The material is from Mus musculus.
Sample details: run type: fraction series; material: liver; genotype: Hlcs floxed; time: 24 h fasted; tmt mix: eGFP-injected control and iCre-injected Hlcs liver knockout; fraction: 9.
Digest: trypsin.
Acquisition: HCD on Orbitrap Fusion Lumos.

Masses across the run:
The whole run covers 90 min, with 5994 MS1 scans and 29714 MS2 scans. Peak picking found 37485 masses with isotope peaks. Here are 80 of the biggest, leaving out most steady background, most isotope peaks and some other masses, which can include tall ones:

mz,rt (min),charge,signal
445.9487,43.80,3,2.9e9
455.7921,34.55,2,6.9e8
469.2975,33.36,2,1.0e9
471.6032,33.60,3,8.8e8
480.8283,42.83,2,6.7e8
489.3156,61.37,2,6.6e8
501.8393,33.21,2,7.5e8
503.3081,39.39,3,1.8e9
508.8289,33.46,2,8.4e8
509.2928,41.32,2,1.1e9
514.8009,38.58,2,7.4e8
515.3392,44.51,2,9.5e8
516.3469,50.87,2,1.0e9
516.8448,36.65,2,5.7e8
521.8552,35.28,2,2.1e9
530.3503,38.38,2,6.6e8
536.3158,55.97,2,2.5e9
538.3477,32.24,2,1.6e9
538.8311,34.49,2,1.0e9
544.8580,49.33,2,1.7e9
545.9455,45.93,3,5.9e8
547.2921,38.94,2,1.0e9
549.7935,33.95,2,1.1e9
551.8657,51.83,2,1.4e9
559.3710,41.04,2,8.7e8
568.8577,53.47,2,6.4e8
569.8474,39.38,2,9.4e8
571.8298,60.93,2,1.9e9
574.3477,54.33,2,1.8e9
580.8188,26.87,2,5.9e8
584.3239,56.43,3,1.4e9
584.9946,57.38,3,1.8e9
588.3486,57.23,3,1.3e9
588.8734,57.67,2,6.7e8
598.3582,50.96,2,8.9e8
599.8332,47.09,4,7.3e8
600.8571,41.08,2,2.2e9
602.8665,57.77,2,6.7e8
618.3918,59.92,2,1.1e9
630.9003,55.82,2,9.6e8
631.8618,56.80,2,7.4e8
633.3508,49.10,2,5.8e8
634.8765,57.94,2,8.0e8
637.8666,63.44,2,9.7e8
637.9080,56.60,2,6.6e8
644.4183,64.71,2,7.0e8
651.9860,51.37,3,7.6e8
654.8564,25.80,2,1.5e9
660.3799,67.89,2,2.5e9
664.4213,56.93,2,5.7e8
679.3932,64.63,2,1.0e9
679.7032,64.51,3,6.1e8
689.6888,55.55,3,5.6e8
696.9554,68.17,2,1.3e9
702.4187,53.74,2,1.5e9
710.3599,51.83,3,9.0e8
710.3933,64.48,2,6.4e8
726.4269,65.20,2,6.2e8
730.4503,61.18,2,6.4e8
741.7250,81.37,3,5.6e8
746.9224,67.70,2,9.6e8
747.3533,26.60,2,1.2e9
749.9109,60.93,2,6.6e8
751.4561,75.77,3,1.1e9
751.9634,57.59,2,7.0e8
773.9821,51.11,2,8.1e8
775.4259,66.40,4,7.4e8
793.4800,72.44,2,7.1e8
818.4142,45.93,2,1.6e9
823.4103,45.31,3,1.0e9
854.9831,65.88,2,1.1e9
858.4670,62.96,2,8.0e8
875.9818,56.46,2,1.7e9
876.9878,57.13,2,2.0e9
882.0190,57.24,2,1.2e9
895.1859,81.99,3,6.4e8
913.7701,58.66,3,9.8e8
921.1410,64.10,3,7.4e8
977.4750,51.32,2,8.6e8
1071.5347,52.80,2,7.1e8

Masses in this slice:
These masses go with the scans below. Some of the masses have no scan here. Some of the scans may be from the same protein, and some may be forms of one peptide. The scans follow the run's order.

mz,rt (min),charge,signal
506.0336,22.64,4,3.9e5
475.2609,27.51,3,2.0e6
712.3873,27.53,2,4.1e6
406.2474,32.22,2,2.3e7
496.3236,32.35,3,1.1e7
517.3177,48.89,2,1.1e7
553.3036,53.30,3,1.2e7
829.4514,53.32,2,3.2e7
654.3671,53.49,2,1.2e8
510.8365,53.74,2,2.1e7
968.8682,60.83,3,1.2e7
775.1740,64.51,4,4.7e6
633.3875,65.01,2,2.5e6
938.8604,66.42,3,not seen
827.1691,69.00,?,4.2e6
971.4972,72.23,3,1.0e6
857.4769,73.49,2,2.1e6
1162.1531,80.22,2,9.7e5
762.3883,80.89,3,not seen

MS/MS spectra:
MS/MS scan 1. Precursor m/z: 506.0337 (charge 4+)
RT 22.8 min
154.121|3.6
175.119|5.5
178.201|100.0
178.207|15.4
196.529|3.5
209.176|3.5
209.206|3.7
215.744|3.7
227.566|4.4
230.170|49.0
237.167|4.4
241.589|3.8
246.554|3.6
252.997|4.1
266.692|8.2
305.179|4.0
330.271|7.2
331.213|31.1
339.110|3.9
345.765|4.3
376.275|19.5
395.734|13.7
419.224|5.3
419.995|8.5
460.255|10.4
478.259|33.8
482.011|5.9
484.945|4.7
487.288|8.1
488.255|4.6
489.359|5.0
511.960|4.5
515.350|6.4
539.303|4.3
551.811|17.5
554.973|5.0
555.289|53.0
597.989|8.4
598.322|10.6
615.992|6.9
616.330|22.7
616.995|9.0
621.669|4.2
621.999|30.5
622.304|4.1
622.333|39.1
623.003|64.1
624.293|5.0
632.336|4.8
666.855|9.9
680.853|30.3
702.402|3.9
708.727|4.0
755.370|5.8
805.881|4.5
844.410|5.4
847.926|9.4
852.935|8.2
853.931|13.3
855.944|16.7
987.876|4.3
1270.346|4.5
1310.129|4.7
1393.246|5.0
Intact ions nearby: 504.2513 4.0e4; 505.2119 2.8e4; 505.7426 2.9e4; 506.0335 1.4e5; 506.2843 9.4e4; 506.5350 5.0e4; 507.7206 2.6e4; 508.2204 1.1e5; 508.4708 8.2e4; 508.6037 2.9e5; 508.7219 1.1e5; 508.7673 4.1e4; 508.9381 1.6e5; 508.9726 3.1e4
Sequences that fit:
#1 [TMT6plex]-EEQK[TMT6plex]EEEERK[TMT6plex]: 0.99
Source protein: DDRGK domain-containing protein 1 (Ddrgk1, Q80WW9)
Fragment ions:
* 230.170 = intact tag
* 331.213 = y3(2+)
* 680.853 = b7(2+)
* 616.330 = b6(2+)
* 376.275 = y1
* 551.811 = b5(2+)
* 395.734 = y4(2+)
* 460.255 = y5(2+)
* 266.692 = y2(2+)
* 487.288 = b4(2+)
* 515.350 = y2-17
* 554.973 = y9(3+)
* 488.255 = b2
* 511.960 = y8(3+)

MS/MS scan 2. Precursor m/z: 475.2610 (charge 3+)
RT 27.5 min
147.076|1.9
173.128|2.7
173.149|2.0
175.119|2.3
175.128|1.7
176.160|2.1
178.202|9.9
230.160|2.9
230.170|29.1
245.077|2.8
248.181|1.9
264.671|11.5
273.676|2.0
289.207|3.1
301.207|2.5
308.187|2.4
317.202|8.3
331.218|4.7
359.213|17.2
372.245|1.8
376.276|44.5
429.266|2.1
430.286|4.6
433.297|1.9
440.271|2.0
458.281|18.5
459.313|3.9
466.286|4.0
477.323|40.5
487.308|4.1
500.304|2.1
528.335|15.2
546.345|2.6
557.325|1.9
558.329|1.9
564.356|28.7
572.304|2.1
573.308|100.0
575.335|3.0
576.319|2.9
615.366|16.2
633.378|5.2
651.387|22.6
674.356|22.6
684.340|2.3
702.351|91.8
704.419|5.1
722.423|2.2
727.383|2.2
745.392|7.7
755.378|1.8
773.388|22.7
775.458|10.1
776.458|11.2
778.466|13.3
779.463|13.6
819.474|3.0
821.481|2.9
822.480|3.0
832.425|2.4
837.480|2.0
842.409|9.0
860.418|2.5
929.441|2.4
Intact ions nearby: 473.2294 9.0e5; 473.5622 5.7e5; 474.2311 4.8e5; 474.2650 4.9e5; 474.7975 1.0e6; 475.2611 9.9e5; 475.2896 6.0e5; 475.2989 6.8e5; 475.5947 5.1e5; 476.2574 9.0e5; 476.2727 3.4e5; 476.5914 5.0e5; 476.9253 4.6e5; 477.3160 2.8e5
Sequences that fit:
#1 [TMT6plex]-EVDEASSTK[TMT6plex]: 0.99
Source protein: Protein PRRC2C (Prrc2c, Q3TLH4)
Fragment ions:
* 573.308 = b3
* 702.351 = b4
* 376.276 = y1
* 477.323 = y2
* 230.170 = intact tag
* 564.356 = y3
* 773.388 = b5
* 651.387 = y4
* 674.356 = a4
* 458.281 = b2
* 359.213 = b1
* 842.409 = b6-18
* 745.392 = a5
* 633.378 = y4-18
* 704.419 = y5-18
* 331.218 = a1
* 430.286 = a2
* 459.313 = y2-18
* 230.160 = y2-18(2+)
* 245.077 = int. DE
* 546.345 = y3-18
* 860.418 = b6
* 832.425 = a6
* 929.441 = b7-18
* 684.340 = b4-18
* 722.423 = y5
* 273.676 = y3-18(2+)
* 440.271 = b2-18
* 755.378 = b5-18

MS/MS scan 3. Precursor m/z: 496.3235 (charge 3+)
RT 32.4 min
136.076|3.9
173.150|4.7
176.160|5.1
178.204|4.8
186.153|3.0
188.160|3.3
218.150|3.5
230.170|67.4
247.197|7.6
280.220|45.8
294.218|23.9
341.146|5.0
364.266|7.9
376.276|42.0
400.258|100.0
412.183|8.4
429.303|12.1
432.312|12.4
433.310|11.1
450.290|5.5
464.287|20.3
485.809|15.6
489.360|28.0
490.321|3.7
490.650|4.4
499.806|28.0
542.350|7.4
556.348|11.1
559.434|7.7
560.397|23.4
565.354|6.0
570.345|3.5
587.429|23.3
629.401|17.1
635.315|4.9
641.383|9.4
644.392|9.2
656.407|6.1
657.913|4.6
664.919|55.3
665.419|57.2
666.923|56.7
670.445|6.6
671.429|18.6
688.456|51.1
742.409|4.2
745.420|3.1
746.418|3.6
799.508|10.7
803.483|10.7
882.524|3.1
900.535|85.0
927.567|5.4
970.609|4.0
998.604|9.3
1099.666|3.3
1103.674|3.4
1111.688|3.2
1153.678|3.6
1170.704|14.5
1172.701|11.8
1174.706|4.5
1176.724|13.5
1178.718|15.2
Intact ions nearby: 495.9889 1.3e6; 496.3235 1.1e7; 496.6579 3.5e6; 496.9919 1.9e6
Sequences that fit:
#1 [TMT6plex]-K[TMT6plex]PDQAIK[TMT6plex]: 0.99
Source protein: Acylamino-acid-releasing enzyme (Apeh, Q8R146)
Fragment ions:
* 400.258 = b3(2+)
* 900.535 = y6
* 230.170 = intact tag
* 688.456 = y4
* 376.276 = y1
* 489.360 = y2
* 499.806 = b5(2+)
* 294.218 = b1(2+)
* 560.397 = y3
* 587.429 = b1
* 464.287 = b4(2+)
* 671.429 = y4-17
* 556.348 = b6(2+)
* 799.508 = b3
* 803.483 = y5
* 998.604 = b5
* 412.183 = int. PDQA
* 559.434 = a1
* 670.445 = y4-18
* 927.567 = b4
* 341.146 = int. PDQ
* 490.650 = prec-17(3+)
* 970.609 = a5
* 490.321 = prec-18(3+)
* 1111.688 = b6
* 882.524 = y6-18

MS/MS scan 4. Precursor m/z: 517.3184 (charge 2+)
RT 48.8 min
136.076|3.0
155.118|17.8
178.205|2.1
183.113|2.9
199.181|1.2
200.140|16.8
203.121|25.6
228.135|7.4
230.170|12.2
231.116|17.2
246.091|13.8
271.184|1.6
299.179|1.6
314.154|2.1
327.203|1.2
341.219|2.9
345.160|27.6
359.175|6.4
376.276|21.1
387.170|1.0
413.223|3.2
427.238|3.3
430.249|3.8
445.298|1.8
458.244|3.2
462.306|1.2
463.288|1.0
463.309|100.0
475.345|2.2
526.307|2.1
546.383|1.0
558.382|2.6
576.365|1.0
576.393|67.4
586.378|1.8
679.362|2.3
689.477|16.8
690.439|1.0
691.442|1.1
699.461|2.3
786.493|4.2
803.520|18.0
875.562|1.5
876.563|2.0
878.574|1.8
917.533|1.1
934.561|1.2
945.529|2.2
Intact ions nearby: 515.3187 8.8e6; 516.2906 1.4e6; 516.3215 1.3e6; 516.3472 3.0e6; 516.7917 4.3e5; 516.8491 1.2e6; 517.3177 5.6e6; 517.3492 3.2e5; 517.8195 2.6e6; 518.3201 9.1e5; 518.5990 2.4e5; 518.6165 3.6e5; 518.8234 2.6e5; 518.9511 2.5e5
Sequences that fit:
#1 VMNLISK[TMT6plex]: 0.99
Source protein: Hsc70-interacting protein (St13, Q99L47)
Fragment ions:
* 463.309 = y2
* 576.393 = y3
* 345.160 = b3
* 203.121 = a2
* 376.276 = y1
* 803.520 = y5
* 231.116 = b2
* 200.140 = int. NL-28
* 689.477 = y4
* 246.091 = int. MN
* 230.170 = intact tag
* 228.135 = int. NL
* 359.175 = int. MNL
* 786.493 = y5-17
* 430.249 = a4
* 458.244 = b4
* 341.219 = int. NLI
* 558.382 = y3-18
* 445.298 = y2-18
* 934.561 = y6
* 917.533 = y6-17

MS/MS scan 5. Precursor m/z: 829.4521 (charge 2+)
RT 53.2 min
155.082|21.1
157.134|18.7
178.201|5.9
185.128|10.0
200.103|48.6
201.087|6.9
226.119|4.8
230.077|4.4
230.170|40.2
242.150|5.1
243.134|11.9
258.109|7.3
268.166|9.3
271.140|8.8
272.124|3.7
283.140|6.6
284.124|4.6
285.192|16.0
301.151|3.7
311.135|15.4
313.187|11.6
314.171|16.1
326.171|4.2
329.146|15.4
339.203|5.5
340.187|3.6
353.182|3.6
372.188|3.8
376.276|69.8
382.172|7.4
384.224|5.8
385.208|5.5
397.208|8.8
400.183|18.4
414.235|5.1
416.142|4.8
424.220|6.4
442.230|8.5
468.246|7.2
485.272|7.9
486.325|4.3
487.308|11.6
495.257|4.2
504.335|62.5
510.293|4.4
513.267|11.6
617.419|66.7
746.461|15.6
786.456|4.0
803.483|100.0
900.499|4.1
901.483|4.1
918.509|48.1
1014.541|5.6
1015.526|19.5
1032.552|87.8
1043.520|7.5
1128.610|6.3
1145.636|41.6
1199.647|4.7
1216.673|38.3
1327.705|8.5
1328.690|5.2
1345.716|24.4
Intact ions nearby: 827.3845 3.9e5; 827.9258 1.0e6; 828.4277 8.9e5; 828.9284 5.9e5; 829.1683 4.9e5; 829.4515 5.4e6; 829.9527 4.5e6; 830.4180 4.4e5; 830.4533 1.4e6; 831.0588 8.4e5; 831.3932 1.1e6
Sequences that fit:
#1 GAAIEALNDGELQK[TMT6plex]: 0.99
Source protein: Hsc70-interacting protein (St13, Q99L47)
Fragment ions:
* 803.483 = y5
* 1032.552 = y7
* 376.276 = y1
* 617.419 = y3
* 504.335 = y2
* 200.103 = b3
* 918.509 = y6
* 1145.636 = y8
* 230.170 = intact tag
* 1216.673 = y9
* 1345.716 = y10
* 1015.526 = y7-17
* 157.134 = int. AI-28
* 400.183 = int. LNDG
* 314.171 = int. AIE
* 285.192 = a4
* 746.461 = y4
* 243.134 = int. IE
* 513.267 = b6
* 487.308 = y2-17
* 313.187 = b4
* 185.128 = int. AI
* 1327.705 = y10-18
* 442.230 = b5
* 485.272 = a6
* 201.087 = int. EA
* 424.220 = b5-18
* 1128.610 = y8-17
* 1014.541 = y7-18
* 385.208 = int. AAIE
* 1328.690 = y10-17
* 242.150 = int. LQ
* 414.235 = a5
* 416.142 = int. NDGE
* 1199.647 = y9-17
* 230.077 = int. ND
* 486.325 = y2-18
* 495.257 = b6-18
* 901.483 = y6-17
* 900.499 = y6-18
* 786.456 = y5-17

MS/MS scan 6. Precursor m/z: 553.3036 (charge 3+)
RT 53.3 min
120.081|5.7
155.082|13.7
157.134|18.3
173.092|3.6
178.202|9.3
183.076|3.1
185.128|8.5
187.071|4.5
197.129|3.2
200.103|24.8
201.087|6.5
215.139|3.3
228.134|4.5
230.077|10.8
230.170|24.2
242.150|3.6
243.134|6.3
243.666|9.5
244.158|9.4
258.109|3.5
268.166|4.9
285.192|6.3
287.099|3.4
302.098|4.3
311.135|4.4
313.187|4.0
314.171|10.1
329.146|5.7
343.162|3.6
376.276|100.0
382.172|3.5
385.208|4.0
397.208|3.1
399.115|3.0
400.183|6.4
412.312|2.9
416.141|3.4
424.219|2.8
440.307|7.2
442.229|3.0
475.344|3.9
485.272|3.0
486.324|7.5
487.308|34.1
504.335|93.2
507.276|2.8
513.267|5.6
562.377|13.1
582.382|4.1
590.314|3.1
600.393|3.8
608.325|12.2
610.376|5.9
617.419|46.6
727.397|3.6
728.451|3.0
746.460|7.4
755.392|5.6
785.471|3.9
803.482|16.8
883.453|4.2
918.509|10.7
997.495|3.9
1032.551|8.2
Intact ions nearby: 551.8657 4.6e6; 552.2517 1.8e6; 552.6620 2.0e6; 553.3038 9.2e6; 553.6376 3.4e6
Same neutral mass as scan 5, at another charge and at about the same time. Recurring here: that scan's b6, y1, y2, y3, y4, y5, y6 and y7.
Sequences that fit:
#1 GAAIEALNDGELQK[TMT6plex]: 0.99
Source protein: Hsc70-interacting protein (St13, Q99L47)
Fragment ions:
* 376.276 = y1
* 504.335 = y2
* 617.419 = y3
* 487.308 = y2-17
* 200.103 = b3
* 230.170 = intact tag
* 157.134 = int. AI-28
* 803.482 = y5
* 230.077 = int. ND
* 918.509 = y6
* 314.171 = int. AIE
* 244.158 = y2-17(2+)
* 185.128 = int. AI
* 1032.551 = y7
* 486.324 = y2-18
* 746.460 = y4
* 201.087 = int. EA
* 400.183 = int. LNDG
* 243.134 = int. IE
* 285.192 = a4
* 513.267 = b6
* 228.134 = int. LN
* 187.071 = int. GE
* 302.098 = int. DGE
* 313.187 = b4
* 385.208 = int. AAIE
* 785.471 = y5-18
* 600.393 = y3-17
* 173.092 = int. EA-28
* 242.150 = int. LQ
* 343.162 = int. LND
* 287.099 = int. NDG
* 416.141 = int. NDGE
* 215.139 = int. IE-28
* 183.076 = int. EA-18
* 728.451 = y4-18
* 485.272 = a6
* 442.229 = b5
* 424.219 = b5-18

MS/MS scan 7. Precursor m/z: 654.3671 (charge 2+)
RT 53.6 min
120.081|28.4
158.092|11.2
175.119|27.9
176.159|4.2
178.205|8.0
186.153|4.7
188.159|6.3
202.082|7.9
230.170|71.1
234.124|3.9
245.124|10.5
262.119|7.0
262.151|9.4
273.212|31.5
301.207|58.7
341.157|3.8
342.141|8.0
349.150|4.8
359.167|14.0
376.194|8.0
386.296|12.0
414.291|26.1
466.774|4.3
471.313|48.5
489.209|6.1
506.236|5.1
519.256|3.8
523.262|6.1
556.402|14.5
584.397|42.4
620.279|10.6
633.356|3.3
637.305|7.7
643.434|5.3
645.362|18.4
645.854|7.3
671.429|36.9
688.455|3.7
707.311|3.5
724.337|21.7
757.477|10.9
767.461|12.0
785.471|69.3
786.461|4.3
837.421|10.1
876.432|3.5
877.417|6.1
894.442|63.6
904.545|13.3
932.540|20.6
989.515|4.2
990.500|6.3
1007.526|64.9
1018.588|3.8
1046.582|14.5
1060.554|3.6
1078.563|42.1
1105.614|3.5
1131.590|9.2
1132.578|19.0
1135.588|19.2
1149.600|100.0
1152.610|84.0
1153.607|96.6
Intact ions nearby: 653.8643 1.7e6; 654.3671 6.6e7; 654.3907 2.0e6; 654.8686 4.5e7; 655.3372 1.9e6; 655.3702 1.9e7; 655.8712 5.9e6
Sequences that fit:
#1 [TMT6plex]-ALGLSNFNSR: 0.99
Source protein: Aldo-keto reductase family 1 member A1 (Akr1a1, Q9JII6)
Fragment ions:
* 230.170 = intact tag
* 785.471 = b6
* 1007.526 = y9
* 894.442 = y8
* 301.207 = b1
* 471.313 = b3
* 584.397 = b4
* 671.429 = b5
* 273.212 = a1
* 120.081 = imm(F)
* 175.119 = y1
* 414.291 = b2
* 724.337 = y6
* 932.540 = b7
* 645.362 = prec-18(2+)
* 1046.582 = b8
* 556.402 = a4
* 359.167 = y3-17
* 904.545 = a7
* 767.461 = b6-18
* 386.296 = a2
* 158.092 = y1-17
* 757.477 = a6
* 620.279 = y5-17
* 245.124 = y2-17
* 837.421 = y7
* 262.151 = y2
* 376.194 = y3
* 202.082 = int. SN
* 637.305 = y5
* 645.854 = prec-17(2+)
* 262.119 = int. NF
* 990.500 = y9-17
* 523.262 = y4
* 877.417 = y8-17
* 643.434 = a5
* 506.236 = y4-17
* 349.150 = int. SNF
* 989.515 = y9-18
* 234.124 = int. NF-28
* 1018.588 = a8
* 707.311 = y6-17
* 876.432 = y8-18

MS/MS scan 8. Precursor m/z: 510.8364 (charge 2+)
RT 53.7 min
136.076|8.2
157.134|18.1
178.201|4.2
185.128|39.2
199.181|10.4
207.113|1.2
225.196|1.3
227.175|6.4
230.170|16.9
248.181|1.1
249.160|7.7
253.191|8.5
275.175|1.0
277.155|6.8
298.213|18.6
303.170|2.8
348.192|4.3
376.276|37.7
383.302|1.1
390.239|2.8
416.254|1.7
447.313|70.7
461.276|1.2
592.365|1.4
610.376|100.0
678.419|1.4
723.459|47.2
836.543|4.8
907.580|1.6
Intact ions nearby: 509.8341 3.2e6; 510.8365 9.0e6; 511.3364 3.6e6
Sequences that fit:
#1 LAILYAK[TMT6plex]: 0.99
Source protein: Hsc70-interacting protein (St13, Q99L47)
Fragment ions:
* 610.376 = y3
* 447.313 = y2
* 723.459 = y4
* 185.128 = b2
* 376.276 = y1
* 298.213 = b3
* 157.134 = a2
* 230.170 = intact tag
* 199.181 = int. IL-28
* 136.076 = imm(Y)
* 249.160 = int. LY-28
* 277.155 = int. LY
* 227.175 = int. IL
* 836.543 = y5
* 348.192 = int. LYA
* 390.239 = int. ILY
* 907.580 = y6
* 592.365 = y3-18
* 461.276 = int. AILY

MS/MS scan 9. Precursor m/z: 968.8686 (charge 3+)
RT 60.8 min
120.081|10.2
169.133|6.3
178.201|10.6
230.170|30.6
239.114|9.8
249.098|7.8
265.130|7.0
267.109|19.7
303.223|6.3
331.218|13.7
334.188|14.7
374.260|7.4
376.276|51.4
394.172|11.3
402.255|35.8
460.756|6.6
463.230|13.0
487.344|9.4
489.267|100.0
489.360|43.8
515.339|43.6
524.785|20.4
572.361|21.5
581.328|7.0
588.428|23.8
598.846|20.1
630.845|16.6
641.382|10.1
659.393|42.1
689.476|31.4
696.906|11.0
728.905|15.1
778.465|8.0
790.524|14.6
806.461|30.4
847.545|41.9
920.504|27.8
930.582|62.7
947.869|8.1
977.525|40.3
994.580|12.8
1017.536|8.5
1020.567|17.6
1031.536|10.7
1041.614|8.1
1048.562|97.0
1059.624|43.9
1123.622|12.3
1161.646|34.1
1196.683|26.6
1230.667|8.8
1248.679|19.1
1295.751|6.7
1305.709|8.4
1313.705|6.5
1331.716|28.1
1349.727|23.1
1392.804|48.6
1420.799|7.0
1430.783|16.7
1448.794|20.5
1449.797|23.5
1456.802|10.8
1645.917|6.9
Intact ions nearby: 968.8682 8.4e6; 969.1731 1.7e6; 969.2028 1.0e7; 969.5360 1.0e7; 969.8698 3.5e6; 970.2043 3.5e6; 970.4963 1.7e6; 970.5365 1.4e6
Sequences that fit:
#1 [TMT6plex]-TAIGSFNGALSTVPVHEM[Oxidation]GTTVIK[TMT6plex]: 0.99
Source protein: Acetyl-CoA acetyltransferase, cytosolic (Acat2, Q8CAY6)
Fragment ions:
* 1048.562 = b9
* 930.582 = y7-64
* 376.276 = y1
* 1392.804 = y11-64
* 1059.624 = y8-64
* 489.360 = y2
* 515.339 = b3
* 659.393 = b5
* 847.545 = y6
* 977.525 = b8
* 402.255 = b2
* 1161.646 = b10
* 689.476 = y4
* 230.170 = intact tag
* 806.461 = b6
* 1331.716 = b12-18
* 920.504 = b7
* 1196.683 = y9-64
* 588.428 = y3
* 1449.797 = b13 M+1
* 1349.727 = b12
* 572.361 = b4
* 1448.794 = b13
* 598.846 = y9-64(2+)
* 267.109 = int. HE
* 1248.679 = b11
* 1020.567 = a9
* 1430.783 = b13-18
* 630.845 = y9(2+)
* 728.905 = y11(2+)
* 334.188 = int. PVH
* 790.524 = y5
* 331.218 = b1
* 463.230 = int. PVHE
* 994.580 = y7
* 1123.622 = y8
* 696.906 = y11-64(2+)
* 1456.802 = y11
* 1031.536 = b9-17
* 120.081 = imm(F)
* 641.382 = b5-18
* 239.114 = int. HE-28
* 487.344 = a3
* 1230.667 = b11-18
* 778.465 = a6
* 249.098 = int. HE-18
* 374.260 = a2
* 1420.799 = a13
* 1295.751 = y10-64
* 303.223 = a1

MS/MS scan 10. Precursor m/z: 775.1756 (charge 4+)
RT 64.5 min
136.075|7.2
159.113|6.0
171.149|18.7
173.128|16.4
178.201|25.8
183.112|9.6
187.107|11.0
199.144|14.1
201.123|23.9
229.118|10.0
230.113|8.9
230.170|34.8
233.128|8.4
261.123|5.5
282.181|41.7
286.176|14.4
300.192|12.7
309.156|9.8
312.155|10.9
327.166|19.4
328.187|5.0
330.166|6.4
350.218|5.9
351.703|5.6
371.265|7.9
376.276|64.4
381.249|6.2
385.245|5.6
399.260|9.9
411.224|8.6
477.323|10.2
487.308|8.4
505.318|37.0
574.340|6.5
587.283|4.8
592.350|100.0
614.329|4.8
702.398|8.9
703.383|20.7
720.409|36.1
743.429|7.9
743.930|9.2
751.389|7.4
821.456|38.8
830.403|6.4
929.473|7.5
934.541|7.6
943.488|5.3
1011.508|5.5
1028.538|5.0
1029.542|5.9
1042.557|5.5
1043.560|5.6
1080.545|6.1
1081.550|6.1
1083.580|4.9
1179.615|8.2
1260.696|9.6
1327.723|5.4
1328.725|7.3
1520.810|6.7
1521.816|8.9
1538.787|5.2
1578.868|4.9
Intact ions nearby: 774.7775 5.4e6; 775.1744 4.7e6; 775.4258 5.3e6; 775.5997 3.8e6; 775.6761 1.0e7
Sequences that fit:
#1 ISVVVETVYTHVLHPYPTQITQSEK[TMT6plex]: 0.99
Source protein: Dolichyl-diphosphooligosaccharide--protein glycosyltransferase subunit 1 (Rpn1, Q91YQ5)
Fragment ions:
* 592.350 = y3
* 376.276 = y1
* 282.181 = b3-18
* 821.456 = y5
* 505.318 = y2
* 720.409 = y4
* 230.170 = intact tag
* 201.123 = b2
* 703.383 = y16(3+)
* 327.166 = int. PTQ
* 171.149 = int. VV-28
* 173.128 = a2
* 286.176 = int. SVV
* 199.144 = int. VV
* 300.192 = b3
* 187.107 = int. SV
* 312.155 = int. VET-18
* 229.118 = int. VE
* 399.260 = b4
* 309.156 = int. PTQ-18
* 1260.696 = y9
* 183.112 = b2-18
* 702.398 = y4-18
* 230.113 = int. TQ
* 1521.816 = y11 M+1
* 233.128 = int. PY-28
* 487.308 = y2-18
* 371.265 = a4
* 934.541 = y6
* 1328.725 = b12 M+1
* 136.075 = imm(Y)
* 1520.810 = y11
* 574.340 = y3-18
* 330.166 = int. VET
* 381.249 = b4-18
* 159.113 = int. SV-28
* 350.218 = int. HVL
* 385.245 = int. SVVV
* 351.703 = y4-18(2+)
* 261.123 = int. PY
* 1327.723 = b12
* 328.187 = int. VVE
* 587.283 = int. PYPTQ

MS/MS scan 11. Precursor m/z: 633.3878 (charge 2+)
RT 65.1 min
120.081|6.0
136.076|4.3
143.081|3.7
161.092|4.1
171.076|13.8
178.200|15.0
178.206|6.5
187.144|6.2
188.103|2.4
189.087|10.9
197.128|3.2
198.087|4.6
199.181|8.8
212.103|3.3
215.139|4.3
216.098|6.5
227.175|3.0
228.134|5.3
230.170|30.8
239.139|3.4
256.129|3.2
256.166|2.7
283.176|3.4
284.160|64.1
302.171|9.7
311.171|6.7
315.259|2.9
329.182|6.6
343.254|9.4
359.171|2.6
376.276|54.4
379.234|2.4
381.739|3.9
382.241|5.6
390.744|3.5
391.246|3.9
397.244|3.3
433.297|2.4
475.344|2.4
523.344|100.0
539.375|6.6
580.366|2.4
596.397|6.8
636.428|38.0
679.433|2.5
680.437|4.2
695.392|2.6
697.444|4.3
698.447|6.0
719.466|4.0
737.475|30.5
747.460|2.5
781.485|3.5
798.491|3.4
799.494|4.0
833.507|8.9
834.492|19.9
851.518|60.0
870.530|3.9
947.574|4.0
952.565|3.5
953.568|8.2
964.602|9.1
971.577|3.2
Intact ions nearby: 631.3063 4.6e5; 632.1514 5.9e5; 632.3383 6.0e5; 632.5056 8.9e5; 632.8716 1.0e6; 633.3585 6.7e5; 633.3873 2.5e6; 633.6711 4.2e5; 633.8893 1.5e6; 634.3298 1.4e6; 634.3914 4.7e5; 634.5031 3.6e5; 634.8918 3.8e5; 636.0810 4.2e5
Sequences that fit:
#1 STLINTLFK[TMT6plex]: 0.99
Source protein: Septin-9 (Septin9, Q80UG5)
Fragment ions:
* 523.344 = y2
* 284.160 = b3-18
* 851.518 = y5
* 376.276 = y1
* 636.428 = y3
* 230.170 = intact tag
* 737.475 = y4
* 834.492 = y5-17
* 171.076 = b2-18
* 189.087 = b2
* 302.171 = b3
* 964.602 = y6
* 833.507 = y5-18
* 199.181 = int. LI-28
* 311.171 = int. INT-18
* 329.182 = int. INT
* 216.098 = int. NT
* 187.144 = int. TL-28
* 120.081 = imm(F)
* 228.134 = int. IN
* 198.087 = int. NT-18
* 215.139 = int. TL
* 161.092 = a2
* 947.574 = y6-17
* 719.466 = y4-18
* 397.244 = b4-18
* 197.128 = int. TL-18
* 227.175 = int. LI
* 188.103 = int. NT-28

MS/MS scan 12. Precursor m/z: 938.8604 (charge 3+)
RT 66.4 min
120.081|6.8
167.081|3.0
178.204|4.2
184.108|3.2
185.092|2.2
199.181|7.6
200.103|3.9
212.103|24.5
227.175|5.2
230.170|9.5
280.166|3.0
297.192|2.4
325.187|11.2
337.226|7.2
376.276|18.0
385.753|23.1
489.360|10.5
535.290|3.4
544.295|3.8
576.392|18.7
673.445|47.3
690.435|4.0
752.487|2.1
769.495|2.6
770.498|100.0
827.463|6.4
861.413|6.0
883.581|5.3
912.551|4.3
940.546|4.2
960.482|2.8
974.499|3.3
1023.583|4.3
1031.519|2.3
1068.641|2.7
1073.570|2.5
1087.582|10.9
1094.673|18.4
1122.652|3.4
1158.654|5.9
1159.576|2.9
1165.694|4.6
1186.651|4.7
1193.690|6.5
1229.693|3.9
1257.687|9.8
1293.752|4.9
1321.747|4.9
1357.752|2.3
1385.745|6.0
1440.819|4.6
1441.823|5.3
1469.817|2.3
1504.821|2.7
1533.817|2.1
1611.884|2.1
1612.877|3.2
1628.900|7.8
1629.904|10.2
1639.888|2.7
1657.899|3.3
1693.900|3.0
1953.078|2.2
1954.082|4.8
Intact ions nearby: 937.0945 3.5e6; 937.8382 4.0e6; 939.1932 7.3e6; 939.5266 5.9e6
Sequences that fit:
#1 LLTIDRDLM[Oxidation]VAQFSTPNLPPSLK[TMT6plex]: 0.99
Source protein: Acylamino-acid-releasing enzyme (Apeh, Q8R146)
Fragment ions:
* 770.498 = y5
* 673.445 = y4
* 212.103 = int. PN
* 385.753 = y5(2+)
* 576.392 = y3
* 1094.673 = y8
* 376.276 = y1
* 325.187 = int. PNL
* 1087.582 = b9
* 489.360 = y2
* 1257.687 = b11
* 230.170 = intact tag
* 199.181 = a2
* 337.226 = y4(2+)
* 120.081 = imm(F)
* 1193.690 = b11-64
* 827.463 = b7
* 1385.745 = b12
* 1158.654 = a10
* 883.581 = y6
* 227.175 = b2
* 1321.747 = b12-64
* 1186.651 = b10
* 1023.583 = b9-64
* 912.551 = a8
* 940.546 = b8
* 1229.693 = a11
* 200.103 = int. AQ
* 544.295 = b9(2+)
* 535.290 = b9-18(2+)
* 1122.652 = b10-64
* 1612.877 = y13-17 M+1
* 184.108 = int. PN-28
* 167.081 = int. PS-18
* 1357.752 = a12
* 185.092 = int. PS
* 752.487 = y5-18
* 1611.884 = y13-17

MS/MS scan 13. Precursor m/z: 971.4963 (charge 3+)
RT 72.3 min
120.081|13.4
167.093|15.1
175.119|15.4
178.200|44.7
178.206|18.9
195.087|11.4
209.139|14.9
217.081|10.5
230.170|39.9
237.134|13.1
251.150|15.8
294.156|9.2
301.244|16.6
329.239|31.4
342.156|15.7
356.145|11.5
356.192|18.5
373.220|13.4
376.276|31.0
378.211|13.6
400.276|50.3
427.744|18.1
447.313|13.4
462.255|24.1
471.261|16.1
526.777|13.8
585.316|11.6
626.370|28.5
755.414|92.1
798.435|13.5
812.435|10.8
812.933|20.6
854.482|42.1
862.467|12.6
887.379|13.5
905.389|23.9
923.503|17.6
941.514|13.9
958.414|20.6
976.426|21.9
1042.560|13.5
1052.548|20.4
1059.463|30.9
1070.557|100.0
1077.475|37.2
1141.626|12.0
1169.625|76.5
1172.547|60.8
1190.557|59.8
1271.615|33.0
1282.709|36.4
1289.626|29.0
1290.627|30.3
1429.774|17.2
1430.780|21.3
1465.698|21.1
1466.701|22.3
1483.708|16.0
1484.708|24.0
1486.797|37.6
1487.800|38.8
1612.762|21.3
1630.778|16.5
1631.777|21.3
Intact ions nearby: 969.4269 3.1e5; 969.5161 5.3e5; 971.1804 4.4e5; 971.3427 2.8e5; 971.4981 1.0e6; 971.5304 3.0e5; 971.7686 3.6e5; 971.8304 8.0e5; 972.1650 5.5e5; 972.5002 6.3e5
Sequences that fit: not identified

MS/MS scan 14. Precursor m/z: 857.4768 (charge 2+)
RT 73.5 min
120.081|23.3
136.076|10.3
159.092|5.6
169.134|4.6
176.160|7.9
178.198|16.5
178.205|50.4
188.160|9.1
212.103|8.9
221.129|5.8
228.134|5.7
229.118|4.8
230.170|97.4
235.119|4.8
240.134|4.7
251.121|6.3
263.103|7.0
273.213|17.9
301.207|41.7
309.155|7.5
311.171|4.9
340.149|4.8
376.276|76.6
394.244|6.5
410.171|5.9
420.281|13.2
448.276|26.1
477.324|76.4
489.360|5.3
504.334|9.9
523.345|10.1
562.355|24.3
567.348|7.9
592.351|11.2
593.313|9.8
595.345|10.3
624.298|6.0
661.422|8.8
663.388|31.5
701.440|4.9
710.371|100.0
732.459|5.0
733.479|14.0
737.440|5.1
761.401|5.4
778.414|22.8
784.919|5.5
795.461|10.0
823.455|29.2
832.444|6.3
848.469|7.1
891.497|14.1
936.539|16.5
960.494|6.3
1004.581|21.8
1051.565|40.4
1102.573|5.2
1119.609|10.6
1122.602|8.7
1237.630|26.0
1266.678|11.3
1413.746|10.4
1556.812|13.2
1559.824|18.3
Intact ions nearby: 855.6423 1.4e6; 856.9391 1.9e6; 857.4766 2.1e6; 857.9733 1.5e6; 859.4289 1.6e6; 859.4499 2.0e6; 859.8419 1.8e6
Sequences that fit:
#1 [TMT6plex]-AFFDLIDADTK[TMT6plex]: 0.99
Source protein: GPI inositol-deacylase (Pgap1, Q3UUQ7)
Fragment ions:
* 710.371 = b4
* 230.170 = intact tag
* 376.276 = y1
* 477.324 = y2
* 301.207 = b1
* 1051.565 = b7
* 663.388 = y4
* 823.455 = b5
* 448.276 = b2
* 1237.630 = b9
* 120.081 = imm(F)
* 778.414 = y5
* 1004.581 = y7
* 273.213 = a1
* 936.539 = b6
* 891.497 = y6
* 420.281 = a2
* 1266.678 = y9
* 592.351 = y3
* 1119.609 = y8
* 1413.746 = y10
* 595.345 = b3
* 795.461 = a5
* 1122.602 = b8
* 567.348 = a3
* 848.469 = prec-18(2+)
* 263.103 = int. FD
* 410.171 = int. FFD
* 1102.573 = y8-17
* 229.118 = int. DL

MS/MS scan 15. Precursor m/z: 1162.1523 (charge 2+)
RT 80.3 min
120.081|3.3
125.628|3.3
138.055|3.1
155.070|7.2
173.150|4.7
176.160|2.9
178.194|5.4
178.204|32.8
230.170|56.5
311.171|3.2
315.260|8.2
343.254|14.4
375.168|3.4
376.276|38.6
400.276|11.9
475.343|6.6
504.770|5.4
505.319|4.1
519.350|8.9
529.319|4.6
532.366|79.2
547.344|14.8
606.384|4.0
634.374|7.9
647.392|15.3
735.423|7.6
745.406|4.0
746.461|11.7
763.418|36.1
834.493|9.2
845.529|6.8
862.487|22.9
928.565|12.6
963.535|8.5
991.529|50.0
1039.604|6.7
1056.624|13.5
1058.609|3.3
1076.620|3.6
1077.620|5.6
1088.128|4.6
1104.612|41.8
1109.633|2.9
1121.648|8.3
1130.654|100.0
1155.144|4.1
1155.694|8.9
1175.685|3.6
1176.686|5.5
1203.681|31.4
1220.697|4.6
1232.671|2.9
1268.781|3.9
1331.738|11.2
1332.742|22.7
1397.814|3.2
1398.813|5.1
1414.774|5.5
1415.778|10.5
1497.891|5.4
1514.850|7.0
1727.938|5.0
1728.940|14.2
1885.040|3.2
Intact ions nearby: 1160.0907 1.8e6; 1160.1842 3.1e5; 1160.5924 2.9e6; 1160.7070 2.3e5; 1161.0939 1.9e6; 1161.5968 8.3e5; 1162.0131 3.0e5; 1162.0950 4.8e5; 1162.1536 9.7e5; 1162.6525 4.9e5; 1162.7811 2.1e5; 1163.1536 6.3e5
Sequences that fit:
#1 [TMT6plex]-LGFSEVELVQM[Oxidation]VVDGVK[TMT6plex]: 0.99
Source protein: Creatine kinase B-type (Ckb, Q04447)
Fragment ions:
* 532.366 = y3
* 230.170 = intact tag
* 991.529 = b7
* 1104.612 = b8
* 376.276 = y1
* 763.418 = b5
* 1203.681 = b9
* 862.487 = b6
* 647.392 = y4
* 547.344 = b3
* 343.254 = b1
* 1056.624 = y8-64
* 928.565 = y7-64
* 400.276 = b2
* 746.461 = y5
* 1331.738 = b10
* 834.493 = a6
* 1155.694 = y9-64
* 519.350 = a3
* 963.535 = a7
* 315.260 = a1
* 634.374 = b4
* 735.423 = a5
* 845.529 = y6
* 475.343 = y2
* 1414.774 = b11-64
* 1398.813 = y11-64 M+1
* 1727.938 = b14-64
* 606.384 = a4
* 745.406 = b5-18
* 1268.781 = y10-64
* 1175.685 = a9
* 1076.620 = a8
* 375.168 = int. VQM[Oxidation]
* 120.081 = imm(F)
* 1397.814 = y11-64

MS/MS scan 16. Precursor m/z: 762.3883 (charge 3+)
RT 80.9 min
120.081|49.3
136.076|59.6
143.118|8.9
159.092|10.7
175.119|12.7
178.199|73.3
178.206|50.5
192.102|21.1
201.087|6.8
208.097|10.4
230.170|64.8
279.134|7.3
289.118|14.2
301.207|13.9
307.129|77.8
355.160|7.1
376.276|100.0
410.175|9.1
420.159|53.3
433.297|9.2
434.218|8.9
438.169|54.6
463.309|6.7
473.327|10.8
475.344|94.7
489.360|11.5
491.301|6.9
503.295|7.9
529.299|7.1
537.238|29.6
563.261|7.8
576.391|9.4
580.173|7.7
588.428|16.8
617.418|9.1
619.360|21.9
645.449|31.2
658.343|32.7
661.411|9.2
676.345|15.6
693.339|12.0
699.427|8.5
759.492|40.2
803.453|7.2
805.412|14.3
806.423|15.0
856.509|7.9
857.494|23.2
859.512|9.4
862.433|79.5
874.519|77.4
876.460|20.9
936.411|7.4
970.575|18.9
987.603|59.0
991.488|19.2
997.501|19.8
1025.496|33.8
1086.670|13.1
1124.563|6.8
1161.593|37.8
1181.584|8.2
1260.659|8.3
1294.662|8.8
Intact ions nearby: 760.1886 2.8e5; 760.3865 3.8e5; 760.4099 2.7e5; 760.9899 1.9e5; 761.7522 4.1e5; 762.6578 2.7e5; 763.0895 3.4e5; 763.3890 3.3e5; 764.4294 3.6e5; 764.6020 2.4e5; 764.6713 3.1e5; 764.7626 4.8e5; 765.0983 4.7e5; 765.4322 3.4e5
Sequences that fit:
#1 [TMT6plex]-APMEFGYVGIDSILEQMR: 0.99
Source protein: Septin-9 (Septin9, Q80UG5)
Fragment ions:
* 862.433 = b6
* 230.170 = intact tag
* 136.076 = imm(Y)
* 120.081 = imm(F)
* 1161.593 = y10
* 1025.496 = b7
* 658.343 = b4
* 876.460 = y7
* 997.501 = a7
* 991.488 = y8
* 676.345 = y5
* 805.412 = b5
* 301.207 = b1
* 175.119 = y1
* 434.218 = y3
* 1294.662 = b10
* 1260.659 = y11
* 1181.584 = b9
* 563.261 = y4
* 529.299 = b3
* 1124.563 = b8

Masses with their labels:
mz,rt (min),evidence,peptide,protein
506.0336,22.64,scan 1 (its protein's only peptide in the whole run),[TMT6plex]-EEQK[TMT6plex]EEEERK[TMT6plex],Ddrgk1 (rests on one peptide)
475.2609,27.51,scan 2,[TMT6plex]-EVDEASSTK[TMT6plex],Prrc2c
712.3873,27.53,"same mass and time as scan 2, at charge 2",[TMT6plex]-EVDEASSTK[TMT6plex],Prrc2c
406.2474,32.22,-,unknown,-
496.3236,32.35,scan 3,[TMT6plex]-K[TMT6plex]PDQAIK[TMT6plex],Apeh
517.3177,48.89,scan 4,VMNLISK[TMT6plex],St13
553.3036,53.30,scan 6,GAAIEALNDGELQK[TMT6plex],St13
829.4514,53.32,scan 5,GAAIEALNDGELQK[TMT6plex],St13
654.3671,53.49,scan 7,[TMT6plex]-ALGLSNFNSR,Akr1a1
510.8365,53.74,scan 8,LAILYAK[TMT6plex],St13
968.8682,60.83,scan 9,[TMT6plex]-TAIGSFNGALSTVPVHEM[Oxidation]GTTVIK[TMT6plex],Acat2
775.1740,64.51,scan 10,ISVVVETVYTHVLHPYPTQITQSEK[TMT6plex],Rpn1
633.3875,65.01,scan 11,STLINTLFK[TMT6plex],Septin9
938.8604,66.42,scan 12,LLTIDRDLM[Oxidation]VAQFSTPNLPPSLK[TMT6plex],Apeh
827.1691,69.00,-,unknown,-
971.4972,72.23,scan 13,unknown,-
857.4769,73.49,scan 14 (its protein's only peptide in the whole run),[TMT6plex]-AFFDLIDADTK[TMT6plex],Pgap1 (rests on one peptide)
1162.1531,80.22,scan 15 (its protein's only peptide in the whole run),[TMT6plex]-LGFSEVELVQM[Oxidation]VVDGVK[TMT6plex],Ckb (rests on one peptide)
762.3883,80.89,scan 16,[TMT6plex]-APMEFGYVGIDSILEQMR,Septin9

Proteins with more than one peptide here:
- Scans 3 and 12: 2 peptides of Acylamino-acid-releasing enzyme (Apeh, Q8R146). These scans cover residues 196-202 and 412-434 of its 732 residues.
- Scans 4, 5, 6 and 8: 3 peptides of Hsc70-interacting protein (St13, Q99L47). These scans cover residues 118-131, 146-152 and 356-362 of its 371 residues.
- Scans 11 and 16: 2 peptides of Septin-9 (Septin9, Q80UG5). These scans cover residues 270-287 and 310-318 of its 583 residues.